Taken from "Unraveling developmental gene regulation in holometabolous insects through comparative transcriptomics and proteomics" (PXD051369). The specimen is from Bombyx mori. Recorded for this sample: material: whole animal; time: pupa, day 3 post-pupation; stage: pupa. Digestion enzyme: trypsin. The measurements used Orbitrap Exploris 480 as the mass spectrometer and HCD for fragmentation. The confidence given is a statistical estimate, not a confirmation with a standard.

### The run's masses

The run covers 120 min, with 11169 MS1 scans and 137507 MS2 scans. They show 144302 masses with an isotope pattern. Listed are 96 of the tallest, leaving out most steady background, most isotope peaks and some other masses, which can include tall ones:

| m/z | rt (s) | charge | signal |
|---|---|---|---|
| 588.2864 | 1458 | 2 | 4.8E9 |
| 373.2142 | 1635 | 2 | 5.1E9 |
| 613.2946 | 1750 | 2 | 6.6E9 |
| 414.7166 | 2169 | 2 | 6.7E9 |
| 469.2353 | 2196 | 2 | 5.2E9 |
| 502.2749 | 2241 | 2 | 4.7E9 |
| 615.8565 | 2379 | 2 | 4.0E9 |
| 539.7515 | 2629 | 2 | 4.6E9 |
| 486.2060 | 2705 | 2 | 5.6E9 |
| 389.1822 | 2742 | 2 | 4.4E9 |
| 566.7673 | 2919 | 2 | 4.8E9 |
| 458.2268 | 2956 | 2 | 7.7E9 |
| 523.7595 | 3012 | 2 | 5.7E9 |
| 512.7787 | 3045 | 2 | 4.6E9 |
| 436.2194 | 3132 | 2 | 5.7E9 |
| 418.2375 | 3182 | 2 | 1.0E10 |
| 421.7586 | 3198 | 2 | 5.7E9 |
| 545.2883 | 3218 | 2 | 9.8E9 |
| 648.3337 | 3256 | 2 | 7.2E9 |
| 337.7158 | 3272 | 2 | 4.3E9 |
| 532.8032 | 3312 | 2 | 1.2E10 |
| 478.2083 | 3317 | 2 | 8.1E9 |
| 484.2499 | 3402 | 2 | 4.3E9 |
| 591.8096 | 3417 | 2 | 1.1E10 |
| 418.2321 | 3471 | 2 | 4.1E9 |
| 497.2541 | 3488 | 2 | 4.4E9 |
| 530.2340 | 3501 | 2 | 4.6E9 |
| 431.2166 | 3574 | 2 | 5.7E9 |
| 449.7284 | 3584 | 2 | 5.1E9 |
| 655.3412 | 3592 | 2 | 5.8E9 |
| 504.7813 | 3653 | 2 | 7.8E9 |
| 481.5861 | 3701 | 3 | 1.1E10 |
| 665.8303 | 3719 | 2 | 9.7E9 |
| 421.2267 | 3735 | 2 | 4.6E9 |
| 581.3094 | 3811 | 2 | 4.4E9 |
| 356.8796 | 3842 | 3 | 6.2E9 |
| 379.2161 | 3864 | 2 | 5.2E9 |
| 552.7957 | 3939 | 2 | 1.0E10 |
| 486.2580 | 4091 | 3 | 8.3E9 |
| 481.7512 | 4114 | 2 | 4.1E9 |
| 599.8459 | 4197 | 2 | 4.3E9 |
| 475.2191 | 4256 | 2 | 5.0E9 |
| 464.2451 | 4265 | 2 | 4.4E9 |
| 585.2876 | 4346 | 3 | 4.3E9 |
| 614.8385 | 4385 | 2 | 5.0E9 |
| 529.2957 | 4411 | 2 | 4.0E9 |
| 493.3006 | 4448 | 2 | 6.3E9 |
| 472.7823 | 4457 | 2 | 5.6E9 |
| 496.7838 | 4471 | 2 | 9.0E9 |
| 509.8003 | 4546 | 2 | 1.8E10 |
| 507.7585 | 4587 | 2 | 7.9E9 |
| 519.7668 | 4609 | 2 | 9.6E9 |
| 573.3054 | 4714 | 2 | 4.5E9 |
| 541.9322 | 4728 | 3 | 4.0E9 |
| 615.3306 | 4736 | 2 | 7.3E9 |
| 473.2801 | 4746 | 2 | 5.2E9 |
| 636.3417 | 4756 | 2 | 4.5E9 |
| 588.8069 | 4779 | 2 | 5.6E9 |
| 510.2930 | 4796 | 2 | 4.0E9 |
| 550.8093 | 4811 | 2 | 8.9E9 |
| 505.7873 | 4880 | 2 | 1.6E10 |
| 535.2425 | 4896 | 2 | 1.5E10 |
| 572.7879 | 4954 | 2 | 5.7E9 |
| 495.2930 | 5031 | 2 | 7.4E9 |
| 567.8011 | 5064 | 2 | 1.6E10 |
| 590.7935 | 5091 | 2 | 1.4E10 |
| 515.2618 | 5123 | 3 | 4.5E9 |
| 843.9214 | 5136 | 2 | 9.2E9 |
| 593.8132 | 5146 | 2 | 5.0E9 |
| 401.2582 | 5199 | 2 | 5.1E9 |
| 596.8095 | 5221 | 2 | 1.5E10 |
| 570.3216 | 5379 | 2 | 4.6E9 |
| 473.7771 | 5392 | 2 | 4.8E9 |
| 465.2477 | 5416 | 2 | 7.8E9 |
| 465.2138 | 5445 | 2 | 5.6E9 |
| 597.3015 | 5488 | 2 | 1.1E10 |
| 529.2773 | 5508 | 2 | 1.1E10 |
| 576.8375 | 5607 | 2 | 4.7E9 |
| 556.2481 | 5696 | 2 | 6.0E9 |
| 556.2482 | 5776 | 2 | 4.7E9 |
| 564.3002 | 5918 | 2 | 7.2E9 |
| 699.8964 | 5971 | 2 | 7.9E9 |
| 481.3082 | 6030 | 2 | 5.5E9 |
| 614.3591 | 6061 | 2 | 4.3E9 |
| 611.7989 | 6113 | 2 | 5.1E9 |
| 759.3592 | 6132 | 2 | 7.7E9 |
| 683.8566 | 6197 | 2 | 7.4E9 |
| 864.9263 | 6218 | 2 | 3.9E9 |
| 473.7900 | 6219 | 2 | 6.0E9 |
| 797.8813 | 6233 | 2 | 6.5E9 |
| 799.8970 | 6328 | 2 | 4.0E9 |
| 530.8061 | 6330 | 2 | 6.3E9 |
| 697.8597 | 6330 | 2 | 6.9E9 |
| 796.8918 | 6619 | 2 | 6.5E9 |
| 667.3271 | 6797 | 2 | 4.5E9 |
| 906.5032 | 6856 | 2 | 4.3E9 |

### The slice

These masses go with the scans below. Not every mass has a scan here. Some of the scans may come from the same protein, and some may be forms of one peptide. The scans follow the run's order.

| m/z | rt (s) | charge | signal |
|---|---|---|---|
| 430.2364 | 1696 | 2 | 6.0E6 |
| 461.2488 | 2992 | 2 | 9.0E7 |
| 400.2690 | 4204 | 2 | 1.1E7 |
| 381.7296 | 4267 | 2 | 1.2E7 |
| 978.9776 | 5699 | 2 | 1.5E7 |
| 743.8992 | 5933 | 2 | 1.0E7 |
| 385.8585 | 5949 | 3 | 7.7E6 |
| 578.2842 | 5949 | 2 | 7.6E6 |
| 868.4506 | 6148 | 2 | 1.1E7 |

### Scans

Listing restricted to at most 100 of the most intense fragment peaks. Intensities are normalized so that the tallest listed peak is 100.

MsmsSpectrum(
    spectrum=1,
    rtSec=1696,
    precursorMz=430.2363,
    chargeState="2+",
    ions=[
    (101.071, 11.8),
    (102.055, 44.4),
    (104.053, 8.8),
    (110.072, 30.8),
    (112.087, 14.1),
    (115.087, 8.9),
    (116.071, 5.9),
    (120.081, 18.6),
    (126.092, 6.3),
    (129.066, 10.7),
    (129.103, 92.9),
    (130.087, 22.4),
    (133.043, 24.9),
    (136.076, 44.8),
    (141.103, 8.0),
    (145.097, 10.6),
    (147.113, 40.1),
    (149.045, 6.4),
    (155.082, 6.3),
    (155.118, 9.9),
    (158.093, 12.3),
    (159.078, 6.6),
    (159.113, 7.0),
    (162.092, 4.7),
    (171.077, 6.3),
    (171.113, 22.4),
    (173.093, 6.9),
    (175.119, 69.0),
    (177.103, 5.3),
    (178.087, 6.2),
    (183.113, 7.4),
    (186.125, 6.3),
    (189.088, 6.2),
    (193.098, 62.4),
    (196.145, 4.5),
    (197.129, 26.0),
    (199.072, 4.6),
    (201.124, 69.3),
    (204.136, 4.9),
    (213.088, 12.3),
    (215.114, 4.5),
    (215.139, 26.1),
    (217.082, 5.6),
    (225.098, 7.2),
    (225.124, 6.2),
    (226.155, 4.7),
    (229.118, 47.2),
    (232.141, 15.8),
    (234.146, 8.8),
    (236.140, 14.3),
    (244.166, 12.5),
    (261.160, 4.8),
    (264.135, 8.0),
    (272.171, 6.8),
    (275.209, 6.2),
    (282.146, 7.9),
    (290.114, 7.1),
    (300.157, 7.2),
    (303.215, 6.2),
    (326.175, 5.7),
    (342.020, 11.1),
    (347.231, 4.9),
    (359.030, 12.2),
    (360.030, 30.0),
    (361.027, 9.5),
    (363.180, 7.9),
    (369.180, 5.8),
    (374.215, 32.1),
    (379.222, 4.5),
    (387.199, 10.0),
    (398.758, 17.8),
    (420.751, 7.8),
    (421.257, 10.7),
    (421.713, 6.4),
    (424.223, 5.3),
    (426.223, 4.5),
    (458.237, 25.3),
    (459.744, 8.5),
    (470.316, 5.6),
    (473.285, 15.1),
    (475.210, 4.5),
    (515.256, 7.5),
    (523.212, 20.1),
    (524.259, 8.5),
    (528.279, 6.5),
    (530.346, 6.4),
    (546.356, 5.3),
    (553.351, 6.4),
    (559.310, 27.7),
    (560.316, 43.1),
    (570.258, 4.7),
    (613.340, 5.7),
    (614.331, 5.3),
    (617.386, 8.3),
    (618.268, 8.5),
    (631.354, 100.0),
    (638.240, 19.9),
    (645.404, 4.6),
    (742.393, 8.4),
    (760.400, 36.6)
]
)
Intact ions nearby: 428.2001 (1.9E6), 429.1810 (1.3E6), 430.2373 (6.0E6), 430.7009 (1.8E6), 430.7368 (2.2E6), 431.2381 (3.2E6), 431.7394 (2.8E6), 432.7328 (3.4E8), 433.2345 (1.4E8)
Fragment annotation: [(175.119, "y1 +R"), (374.215, "y4 +GAA"), (473.285, "y5 +V"), (560.316, "y6 +S"), (631.354, "y7 +A"), (760.400, "y8 +E"), (229.118, "b2 +VE"), (300.157, "b3 +A"), (158.093, "y1-NH3"), (613.340, "y7-H2O"), (614.331, "y7-NH3"), (742.393, "y8-H2O"), (282.146, "b3-H2O"), (369.180, "b4-H2O"), (201.124, "a2"), (102.055, "immonium E"), (112.087, "immonium R-NH3")]
Interpretation: VEASVGAAR (99%)
Protein: Uncharacterized protein (A0A8R2HRA7)

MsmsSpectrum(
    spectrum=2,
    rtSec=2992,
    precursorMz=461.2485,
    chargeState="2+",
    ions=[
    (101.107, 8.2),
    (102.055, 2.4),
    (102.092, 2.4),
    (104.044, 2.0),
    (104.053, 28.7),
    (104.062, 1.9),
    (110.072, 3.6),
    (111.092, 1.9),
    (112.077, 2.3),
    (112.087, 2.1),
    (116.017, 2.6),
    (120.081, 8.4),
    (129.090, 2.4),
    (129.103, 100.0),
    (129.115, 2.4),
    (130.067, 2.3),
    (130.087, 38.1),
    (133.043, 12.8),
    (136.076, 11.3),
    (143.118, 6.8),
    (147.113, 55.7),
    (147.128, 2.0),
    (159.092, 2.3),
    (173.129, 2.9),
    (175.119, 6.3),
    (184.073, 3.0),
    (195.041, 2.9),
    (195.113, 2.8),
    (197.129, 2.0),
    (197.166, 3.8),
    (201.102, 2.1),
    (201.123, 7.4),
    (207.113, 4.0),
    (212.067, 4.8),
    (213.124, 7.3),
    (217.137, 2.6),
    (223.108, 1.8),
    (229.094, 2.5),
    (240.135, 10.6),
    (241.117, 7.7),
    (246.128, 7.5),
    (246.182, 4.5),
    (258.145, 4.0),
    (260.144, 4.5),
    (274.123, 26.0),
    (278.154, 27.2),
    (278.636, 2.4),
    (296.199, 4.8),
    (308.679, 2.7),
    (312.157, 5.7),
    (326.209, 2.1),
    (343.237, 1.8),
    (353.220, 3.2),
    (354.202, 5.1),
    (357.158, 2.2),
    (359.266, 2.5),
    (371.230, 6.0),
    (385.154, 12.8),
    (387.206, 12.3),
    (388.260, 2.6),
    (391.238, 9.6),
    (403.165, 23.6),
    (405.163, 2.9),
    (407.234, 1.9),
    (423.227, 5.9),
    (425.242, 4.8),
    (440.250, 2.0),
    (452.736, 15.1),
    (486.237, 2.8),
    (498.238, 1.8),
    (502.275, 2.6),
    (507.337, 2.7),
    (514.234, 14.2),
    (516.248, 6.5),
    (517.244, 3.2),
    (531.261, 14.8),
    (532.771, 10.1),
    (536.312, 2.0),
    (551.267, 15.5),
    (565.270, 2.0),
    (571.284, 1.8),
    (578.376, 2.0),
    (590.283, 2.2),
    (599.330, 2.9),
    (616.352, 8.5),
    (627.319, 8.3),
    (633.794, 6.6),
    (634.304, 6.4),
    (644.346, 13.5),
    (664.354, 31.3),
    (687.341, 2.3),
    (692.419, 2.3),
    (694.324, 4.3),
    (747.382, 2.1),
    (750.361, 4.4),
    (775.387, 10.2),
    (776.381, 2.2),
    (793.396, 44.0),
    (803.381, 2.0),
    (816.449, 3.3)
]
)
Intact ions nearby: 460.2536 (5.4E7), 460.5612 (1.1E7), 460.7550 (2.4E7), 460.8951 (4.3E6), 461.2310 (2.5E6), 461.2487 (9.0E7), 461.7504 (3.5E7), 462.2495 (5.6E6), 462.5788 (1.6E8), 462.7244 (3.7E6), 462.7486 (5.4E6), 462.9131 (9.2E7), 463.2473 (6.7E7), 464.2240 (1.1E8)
Fragment annotation: none made
Interpretation: no reliable match

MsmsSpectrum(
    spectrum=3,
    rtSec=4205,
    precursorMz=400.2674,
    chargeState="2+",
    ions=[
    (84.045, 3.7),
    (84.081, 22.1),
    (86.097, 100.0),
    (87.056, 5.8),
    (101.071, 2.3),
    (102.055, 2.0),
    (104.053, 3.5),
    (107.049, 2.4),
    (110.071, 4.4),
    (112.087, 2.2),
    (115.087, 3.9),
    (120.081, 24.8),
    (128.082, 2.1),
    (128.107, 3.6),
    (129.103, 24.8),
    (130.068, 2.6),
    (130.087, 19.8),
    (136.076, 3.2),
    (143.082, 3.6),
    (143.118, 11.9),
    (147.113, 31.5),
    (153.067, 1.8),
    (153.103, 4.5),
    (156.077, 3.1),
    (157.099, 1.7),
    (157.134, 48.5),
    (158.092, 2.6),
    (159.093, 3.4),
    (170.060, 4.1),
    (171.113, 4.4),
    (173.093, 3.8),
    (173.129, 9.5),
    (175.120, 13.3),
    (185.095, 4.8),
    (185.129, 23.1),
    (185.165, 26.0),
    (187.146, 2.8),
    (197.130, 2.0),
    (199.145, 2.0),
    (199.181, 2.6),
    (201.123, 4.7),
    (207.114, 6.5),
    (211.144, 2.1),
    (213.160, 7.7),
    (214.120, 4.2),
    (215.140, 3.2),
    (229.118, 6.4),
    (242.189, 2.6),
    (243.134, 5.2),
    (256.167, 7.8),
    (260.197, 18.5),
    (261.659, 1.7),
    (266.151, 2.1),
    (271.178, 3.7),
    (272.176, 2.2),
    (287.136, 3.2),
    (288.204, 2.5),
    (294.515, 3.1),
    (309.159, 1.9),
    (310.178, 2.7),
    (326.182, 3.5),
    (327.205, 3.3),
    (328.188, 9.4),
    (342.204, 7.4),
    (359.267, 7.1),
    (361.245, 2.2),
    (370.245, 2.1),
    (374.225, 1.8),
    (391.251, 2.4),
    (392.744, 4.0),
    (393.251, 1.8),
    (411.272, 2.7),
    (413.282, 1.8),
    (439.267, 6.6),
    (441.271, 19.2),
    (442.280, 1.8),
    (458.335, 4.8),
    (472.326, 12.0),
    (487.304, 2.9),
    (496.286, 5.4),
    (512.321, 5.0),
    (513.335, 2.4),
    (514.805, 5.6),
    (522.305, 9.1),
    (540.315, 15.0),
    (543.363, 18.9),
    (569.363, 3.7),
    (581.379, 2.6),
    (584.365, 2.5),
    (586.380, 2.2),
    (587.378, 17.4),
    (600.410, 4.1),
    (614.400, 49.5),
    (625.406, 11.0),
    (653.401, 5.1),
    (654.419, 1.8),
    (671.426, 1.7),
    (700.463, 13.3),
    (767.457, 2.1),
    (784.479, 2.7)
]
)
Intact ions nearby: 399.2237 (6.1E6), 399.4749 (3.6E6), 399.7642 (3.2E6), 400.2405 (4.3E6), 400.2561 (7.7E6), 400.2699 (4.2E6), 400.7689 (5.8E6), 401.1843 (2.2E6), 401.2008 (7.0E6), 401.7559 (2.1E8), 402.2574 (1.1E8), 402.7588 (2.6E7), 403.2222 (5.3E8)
Fragment annotation: [(147.113, "y1 +K"), (260.197, "y2 +L"), (359.267, "y3 +V"), (458.335, "y4 +V"), (587.378, "y5 +E"), (700.463, "y6 +L"), (213.160, "b2 +VL"), (342.204, "b3 +E"), (441.271, "b4 +V"), (129.103, "y1-H2O"), (130.087, "y1-NH3"), (242.189, "y2-H2O"), (569.363, "y5-H2O"), (185.165, "a2"), (310.178, "int EVV-H2O"), (328.188, "int EVV"), (84.045, "immonium E-H2O"), (84.081, "immonium K-NH3"), (86.097, "immonium L/I"), (102.055, "immonium E")]
Interpretation: VLEVVLK (95%)
Protein: Glycerophosphocholine phosphodiesterase GPCPD1 (A0A8R2QQY6)

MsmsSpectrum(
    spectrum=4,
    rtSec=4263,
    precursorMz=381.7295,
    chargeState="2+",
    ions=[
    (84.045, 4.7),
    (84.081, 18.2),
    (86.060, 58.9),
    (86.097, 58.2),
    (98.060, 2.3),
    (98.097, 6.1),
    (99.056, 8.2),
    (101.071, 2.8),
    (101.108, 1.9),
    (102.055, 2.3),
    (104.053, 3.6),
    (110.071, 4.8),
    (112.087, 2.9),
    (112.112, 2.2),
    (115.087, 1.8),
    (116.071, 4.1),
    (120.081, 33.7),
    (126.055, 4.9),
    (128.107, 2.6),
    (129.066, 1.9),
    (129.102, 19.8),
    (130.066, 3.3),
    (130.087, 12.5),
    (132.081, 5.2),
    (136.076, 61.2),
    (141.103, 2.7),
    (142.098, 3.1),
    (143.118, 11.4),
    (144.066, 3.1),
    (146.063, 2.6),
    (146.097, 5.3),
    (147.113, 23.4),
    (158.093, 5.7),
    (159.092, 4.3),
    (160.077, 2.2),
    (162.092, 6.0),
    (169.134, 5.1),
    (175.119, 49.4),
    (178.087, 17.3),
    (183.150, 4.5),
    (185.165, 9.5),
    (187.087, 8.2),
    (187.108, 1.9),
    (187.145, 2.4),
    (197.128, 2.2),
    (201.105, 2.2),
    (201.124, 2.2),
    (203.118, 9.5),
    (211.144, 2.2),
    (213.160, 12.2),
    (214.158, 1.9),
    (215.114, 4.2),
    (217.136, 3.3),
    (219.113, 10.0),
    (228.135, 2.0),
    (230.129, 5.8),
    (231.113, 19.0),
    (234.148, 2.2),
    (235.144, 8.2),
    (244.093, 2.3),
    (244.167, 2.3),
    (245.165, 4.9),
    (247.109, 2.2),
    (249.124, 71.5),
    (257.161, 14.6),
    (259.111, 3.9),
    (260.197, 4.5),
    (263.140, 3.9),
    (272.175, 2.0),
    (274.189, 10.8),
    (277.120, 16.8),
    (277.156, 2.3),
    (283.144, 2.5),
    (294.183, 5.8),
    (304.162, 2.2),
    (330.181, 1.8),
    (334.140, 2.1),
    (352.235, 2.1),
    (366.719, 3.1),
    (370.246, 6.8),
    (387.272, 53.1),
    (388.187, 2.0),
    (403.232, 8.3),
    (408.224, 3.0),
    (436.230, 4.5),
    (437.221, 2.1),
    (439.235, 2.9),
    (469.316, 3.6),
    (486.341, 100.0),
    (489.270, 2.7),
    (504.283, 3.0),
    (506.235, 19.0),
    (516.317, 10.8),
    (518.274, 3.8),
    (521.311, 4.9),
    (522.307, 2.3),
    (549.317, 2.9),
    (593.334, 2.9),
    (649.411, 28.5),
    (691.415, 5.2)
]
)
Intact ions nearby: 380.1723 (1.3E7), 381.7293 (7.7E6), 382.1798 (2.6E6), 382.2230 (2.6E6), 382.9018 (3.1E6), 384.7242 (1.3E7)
Fragment annotation: [(147.113, "y1 +K"), (294.183, "y2 +F"), (408.224, "y3 +N"), (521.311, "y4 +L"), (691.415, "y6 +GL"), (129.066, "b2 +AG"), (129.102, "y1-H2O"), (130.087, "y1-NH3"), (277.156, "y2-NH3"), (504.283, "y4-NH3"), (101.071, "a2"), (214.158, "a3"), (84.081, "immonium K-NH3"), (86.097, "immonium L/I"), (101.108, "immonium K"), (120.081, "immonium F")]
Interpretation: AGLLNFK (99%)
Protein: Hemolin (A0A8R2C6P4)

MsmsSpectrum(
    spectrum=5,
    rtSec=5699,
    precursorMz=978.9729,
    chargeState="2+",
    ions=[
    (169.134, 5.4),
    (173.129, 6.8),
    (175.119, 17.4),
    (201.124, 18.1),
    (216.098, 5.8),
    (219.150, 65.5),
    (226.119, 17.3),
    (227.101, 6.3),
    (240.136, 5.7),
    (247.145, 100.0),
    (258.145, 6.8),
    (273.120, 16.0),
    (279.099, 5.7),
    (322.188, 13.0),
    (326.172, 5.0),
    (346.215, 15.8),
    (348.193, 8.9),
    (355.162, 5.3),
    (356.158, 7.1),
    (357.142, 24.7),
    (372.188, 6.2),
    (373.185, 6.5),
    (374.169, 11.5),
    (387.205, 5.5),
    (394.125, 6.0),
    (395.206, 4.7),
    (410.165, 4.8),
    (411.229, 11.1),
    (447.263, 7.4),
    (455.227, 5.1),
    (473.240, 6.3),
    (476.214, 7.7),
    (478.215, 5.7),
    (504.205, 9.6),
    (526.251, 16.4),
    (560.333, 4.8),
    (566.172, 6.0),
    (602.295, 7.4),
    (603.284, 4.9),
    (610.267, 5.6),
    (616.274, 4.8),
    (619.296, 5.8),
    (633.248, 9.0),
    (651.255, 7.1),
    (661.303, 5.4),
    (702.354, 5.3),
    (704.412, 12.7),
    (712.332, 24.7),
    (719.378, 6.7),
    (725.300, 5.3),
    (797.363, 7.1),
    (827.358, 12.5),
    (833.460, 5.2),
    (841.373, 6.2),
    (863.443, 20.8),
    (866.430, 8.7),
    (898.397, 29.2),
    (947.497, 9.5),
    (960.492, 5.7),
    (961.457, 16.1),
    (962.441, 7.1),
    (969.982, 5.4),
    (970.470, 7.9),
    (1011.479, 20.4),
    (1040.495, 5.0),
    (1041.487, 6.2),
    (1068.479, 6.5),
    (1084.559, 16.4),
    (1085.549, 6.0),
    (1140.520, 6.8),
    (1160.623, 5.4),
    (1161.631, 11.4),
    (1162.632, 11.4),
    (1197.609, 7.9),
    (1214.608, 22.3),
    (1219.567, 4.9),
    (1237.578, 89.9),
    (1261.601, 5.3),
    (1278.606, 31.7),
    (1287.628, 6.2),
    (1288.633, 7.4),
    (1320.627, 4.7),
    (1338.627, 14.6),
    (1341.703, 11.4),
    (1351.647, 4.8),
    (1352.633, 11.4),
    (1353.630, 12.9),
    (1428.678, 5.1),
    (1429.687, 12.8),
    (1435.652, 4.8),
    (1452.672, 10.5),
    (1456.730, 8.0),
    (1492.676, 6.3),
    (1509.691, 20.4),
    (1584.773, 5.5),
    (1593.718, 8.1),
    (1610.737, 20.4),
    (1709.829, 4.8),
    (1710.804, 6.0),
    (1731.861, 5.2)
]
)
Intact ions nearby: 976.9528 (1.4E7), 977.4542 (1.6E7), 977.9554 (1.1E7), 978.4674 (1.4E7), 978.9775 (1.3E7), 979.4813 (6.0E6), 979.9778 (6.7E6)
Fragment annotation: [(411.229, "y3 +YTK"), (526.251, "y4 +D"), (712.332, "y5 +W"), (841.373, "y6 +E"), (898.397, "y7 +G"), (1011.479, "y8 +L"), (1140.520, "y9 +E"), (1237.578, "y10 +P"), (619.296, "y10++"), (1338.627, "y11 +T"), (1452.672, "y12 +N"), (1509.691, "y13 +G"), (1610.737, "y14 +T"), (1709.829, "y15 +V"), (247.145, "b2 +VF"), (346.215, "b3 +V"), (447.263, "b4 +T"), (719.378, "b7 +GNT"), (1219.567, "y10-H2O"), (1320.627, "y11-H2O"), (661.303, "y11-NH3++"), (1435.652, "y12-NH3"), (1492.676, "y13-NH3"), (1593.718, "y14-NH3"), (797.363, "y14-NH3++"), (702.354, "b7-NH3"), (219.150, "a2"), (173.129, "int VT-CO"), (201.124, "int VT"), (216.098, "int NT"), (227.101, "int PE"), (240.136, "int VTG-H2O"), (258.145, "int VTG"), (273.120, "int TGN"), (279.099, "int DY"), (348.193, "int FVT"), (372.188, "int VTGN"), (374.169, "int TGNT")]
Interpretation: VFVTGNTPELGEWDYTK at M+1 (99%)
Protein: Glycerophosphocholine phosphodiesterase GPCPD1 (A0A8R2QQY6)

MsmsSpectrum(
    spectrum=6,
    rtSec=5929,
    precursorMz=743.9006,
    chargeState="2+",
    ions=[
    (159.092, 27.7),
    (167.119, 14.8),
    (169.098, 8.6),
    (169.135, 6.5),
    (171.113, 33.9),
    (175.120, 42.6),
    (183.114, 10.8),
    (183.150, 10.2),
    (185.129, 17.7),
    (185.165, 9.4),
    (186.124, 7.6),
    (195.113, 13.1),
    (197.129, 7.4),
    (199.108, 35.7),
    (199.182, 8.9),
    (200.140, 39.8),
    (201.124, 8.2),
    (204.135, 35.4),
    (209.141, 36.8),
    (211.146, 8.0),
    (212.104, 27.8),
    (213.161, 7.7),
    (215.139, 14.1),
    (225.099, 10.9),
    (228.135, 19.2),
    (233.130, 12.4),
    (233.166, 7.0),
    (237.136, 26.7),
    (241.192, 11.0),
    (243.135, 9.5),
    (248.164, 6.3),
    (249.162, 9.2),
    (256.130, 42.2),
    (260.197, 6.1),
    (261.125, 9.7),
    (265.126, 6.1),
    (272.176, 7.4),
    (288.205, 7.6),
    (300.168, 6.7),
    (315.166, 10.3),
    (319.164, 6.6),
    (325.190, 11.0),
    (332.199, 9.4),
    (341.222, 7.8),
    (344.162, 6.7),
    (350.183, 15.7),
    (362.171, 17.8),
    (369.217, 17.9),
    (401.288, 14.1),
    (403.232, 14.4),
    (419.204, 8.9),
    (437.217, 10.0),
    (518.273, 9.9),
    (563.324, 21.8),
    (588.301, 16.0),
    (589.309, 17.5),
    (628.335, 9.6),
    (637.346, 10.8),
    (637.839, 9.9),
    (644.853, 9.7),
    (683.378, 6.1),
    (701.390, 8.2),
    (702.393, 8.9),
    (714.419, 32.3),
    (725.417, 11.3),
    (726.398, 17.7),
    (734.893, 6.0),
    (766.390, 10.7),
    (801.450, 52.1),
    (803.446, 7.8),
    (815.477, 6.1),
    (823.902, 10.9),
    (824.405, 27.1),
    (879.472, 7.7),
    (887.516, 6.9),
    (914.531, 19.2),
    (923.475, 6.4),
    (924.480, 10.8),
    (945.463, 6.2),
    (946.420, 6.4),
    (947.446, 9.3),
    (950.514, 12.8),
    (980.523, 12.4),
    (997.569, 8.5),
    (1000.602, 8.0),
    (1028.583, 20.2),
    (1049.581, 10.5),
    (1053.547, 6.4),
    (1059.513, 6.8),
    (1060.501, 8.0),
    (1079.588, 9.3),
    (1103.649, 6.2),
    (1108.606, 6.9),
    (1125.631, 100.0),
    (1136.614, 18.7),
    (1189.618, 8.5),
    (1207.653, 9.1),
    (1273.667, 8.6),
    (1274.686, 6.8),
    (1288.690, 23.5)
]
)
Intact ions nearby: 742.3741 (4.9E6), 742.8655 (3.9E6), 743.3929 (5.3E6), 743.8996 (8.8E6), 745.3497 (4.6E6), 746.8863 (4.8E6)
Fragment annotation: [(175.120, "y1 +R"), (288.205, "y2 +L"), (401.288, "y3 +L"), (714.419, "y6 +PTD"), (801.450, "y7 +S"), (914.531, "y8 +I"), (1028.583, "y9 +N"), (1125.631, "y10 +P"), (563.324, "y10++"), (1288.690, "y11 +Y"), (644.853, "y11++"), (199.108, "b2 +TP"), (362.171, "b3 +Y"), (1108.606, "y10-NH3"), (344.162, "b3-H2O"), (171.113, "a2"), (734.893, "prec-H2O++"), (315.166, "int NIS"), (325.190, "int PNI")]
Interpretation: TPYPNISPTDLLR (99%)
Protein: Hemolin (A0A8R2C6P4)

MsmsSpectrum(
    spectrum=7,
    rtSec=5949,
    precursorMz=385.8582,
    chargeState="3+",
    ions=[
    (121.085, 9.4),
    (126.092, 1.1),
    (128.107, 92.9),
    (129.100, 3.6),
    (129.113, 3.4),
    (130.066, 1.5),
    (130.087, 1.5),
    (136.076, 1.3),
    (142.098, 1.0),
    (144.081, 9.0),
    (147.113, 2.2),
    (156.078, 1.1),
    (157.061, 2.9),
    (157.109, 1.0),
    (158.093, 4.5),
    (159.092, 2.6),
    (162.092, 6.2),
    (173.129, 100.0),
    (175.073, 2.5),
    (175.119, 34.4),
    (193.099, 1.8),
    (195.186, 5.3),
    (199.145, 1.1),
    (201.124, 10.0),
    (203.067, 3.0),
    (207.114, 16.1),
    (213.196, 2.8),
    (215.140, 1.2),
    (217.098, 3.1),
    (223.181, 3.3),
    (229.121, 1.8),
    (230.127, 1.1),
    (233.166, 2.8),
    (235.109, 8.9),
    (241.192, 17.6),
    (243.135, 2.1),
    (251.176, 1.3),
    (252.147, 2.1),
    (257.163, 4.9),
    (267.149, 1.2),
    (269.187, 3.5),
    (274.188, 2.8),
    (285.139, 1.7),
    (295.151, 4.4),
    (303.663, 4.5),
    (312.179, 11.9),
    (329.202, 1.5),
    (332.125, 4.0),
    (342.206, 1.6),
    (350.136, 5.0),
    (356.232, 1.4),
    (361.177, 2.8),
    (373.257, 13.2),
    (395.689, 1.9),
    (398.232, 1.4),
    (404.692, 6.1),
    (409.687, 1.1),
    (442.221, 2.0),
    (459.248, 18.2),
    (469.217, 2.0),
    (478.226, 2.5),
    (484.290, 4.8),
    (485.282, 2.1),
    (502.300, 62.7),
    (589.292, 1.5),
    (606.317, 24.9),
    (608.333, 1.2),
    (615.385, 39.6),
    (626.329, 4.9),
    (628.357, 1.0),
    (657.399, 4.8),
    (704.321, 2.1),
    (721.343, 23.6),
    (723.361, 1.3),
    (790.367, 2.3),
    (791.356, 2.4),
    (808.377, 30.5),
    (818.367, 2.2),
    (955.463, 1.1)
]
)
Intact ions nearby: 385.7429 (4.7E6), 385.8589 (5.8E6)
Fragment annotation: [(175.119, "y1 +R"), (312.179, "y2 +H"), (459.248, "y3 +F"), (230.127, "y3++"), (606.317, "y4 +F"), (303.663, "y4++"), (721.343, "y5 +D"), (361.177, "y5++"), (808.377, "y6 +S"), (404.692, "y6++"), (478.226, "y7++ +F"), (201.124, "b2 +SL"), (157.109, "y1-H2O"), (158.093, "y1-NH3"), (295.151, "y2-NH3"), (442.221, "y3-NH3"), (589.292, "y4-NH3"), (704.321, "y5-NH3"), (790.367, "y6-H2O"), (791.356, "y6-NH3"), (395.689, "y6-H2O++"), (469.217, "y7-H2O++"), (173.129, "a2"), (175.073, "int SD-CO"), (203.067, "int SD"), (207.114, "int FS-CO"), (217.098, "int FS-H2O"), (235.109, "int FS"), (332.125, "int FSD-H2O"), (350.136, "int FSD"), (129.113, "immonium R")]
Interpretation: SLFSDFFHR (99%)
Protein: Ribosome production factor 2 homolog (101739710, A0A8R1WGM3)

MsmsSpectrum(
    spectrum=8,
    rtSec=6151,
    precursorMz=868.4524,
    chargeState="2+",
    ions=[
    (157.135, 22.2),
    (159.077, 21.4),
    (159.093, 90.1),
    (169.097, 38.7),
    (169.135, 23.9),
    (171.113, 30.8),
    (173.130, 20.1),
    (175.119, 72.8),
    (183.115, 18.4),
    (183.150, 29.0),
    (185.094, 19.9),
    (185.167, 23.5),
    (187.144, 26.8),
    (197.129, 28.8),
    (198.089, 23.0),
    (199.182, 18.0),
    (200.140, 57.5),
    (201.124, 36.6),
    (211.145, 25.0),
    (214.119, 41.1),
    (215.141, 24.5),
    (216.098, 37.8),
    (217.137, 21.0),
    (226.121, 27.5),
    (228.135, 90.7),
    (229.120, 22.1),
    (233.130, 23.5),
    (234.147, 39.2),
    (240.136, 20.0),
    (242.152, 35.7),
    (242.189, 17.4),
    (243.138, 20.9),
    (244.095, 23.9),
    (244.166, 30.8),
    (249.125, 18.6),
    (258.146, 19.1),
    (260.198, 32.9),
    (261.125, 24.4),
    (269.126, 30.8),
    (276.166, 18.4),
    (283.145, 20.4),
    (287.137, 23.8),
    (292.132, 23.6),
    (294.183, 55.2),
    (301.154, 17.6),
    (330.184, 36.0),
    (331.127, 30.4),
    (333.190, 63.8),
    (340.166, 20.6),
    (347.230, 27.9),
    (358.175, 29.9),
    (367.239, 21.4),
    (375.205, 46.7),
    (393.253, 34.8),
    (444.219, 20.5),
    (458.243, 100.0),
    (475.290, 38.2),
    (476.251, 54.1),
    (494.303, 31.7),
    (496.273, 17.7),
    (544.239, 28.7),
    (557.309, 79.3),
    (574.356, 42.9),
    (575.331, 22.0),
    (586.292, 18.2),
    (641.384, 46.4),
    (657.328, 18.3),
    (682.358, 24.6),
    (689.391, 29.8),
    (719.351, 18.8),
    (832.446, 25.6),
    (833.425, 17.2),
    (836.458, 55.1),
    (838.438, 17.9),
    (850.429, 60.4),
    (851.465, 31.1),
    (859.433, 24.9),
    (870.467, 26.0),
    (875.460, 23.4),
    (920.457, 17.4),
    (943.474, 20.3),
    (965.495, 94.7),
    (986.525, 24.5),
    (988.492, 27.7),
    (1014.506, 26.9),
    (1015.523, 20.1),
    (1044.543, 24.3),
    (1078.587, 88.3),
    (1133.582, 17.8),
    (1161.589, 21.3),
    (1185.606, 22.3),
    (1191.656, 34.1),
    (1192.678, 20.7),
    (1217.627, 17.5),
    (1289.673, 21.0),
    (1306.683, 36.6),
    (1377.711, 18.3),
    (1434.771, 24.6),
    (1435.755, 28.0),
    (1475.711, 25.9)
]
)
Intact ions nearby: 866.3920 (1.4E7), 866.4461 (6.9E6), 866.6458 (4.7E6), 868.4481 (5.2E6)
Fragment annotation: [(234.147, "y2 +SK"), (347.230, "y3 +L"), (475.290, "y4 +Q"), (574.356, "y5 +V"), (689.391, "y6 +D"), (836.458, "y7 +F"), (965.495, "y8 +E"), (1078.587, "y9 +L"), (1191.656, "y10 +L"), (1306.683, "y11 +D"), (1377.711, "y12 +A"), (1434.771, "y13 +G"), (832.446, "y16++ +AAS"), (214.119, "b3 +AAA"), (301.154, "b4 +S"), (358.175, "b5 +G"), (544.239, "b7 +AD"), (657.328, "b8 +L"), (1289.673, "y11-NH3"), (283.145, "b4-H2O"), (340.166, "b5-H2O"), (859.433, "prec-NH3++"), (198.089, "int ASG-H2O"), (216.098, "int ASG"), (244.095, "int GAD"), (287.137, "int AASG"), (331.127, "int SGAD")]
Interpretation: AAASGADLLEFDVQLSK at M+1 (99%)
Protein: Glycerophosphocholine phosphodiesterase GPCPD1 (A0A8R2QQY6)

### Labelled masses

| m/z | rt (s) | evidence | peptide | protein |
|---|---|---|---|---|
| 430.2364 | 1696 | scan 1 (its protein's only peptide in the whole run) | VEASVGAAR | Uncharacterized protein (A0A8R2HRA7) (rests on one peptide) |
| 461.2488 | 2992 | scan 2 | unknown | - |
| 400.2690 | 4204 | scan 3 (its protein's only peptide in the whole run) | VLEVVLK | Glycerophosphocholine phosphodiesterase GPCPD1 (A0A8R2QQY6) (rests on one peptide) |
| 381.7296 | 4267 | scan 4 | AGLLNFK | Hemolin (A0A8R2C6P4) |
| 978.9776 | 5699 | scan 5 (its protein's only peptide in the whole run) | VFVTGNTPELGEWDYTK at M+1 | Glycerophosphocholine phosphodiesterase GPCPD1 (A0A8R2QQY6) (rests on one peptide) |
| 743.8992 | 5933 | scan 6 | TPYPNISPTDLLR | Hemolin (A0A8R2C6P4) |
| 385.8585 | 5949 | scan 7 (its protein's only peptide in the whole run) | SLFSDFFHR | Ribosome production factor 2 homolog (A0A8R1WGM3) (rests on one peptide) |
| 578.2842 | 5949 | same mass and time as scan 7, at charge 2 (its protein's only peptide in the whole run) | SLFSDFFHR | Ribosome production factor 2 homolog (A0A8R1WGM3) (rests on one peptide) |
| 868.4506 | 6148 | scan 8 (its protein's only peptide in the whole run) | AAASGADLLEFDVQLSK at M+1 | Glycerophosphocholine phosphodiesterase GPCPD1 (A0A8R2QQY6) (rests on one peptide) |

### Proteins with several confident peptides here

- Scans 3, 5 and 8: 3 peptides of Glycerophosphocholine phosphodiesterase GPCPD1 (A0A8R2QQY6). These scans cover residues 53-69, 372-388 and 503-509 of its 766 residues.
- Scans 4 and 6: 2 peptides of Hemolin (A0A8R2C6P4). These scans cover residues 778-784 and 1109-1121 of its 1366 residues.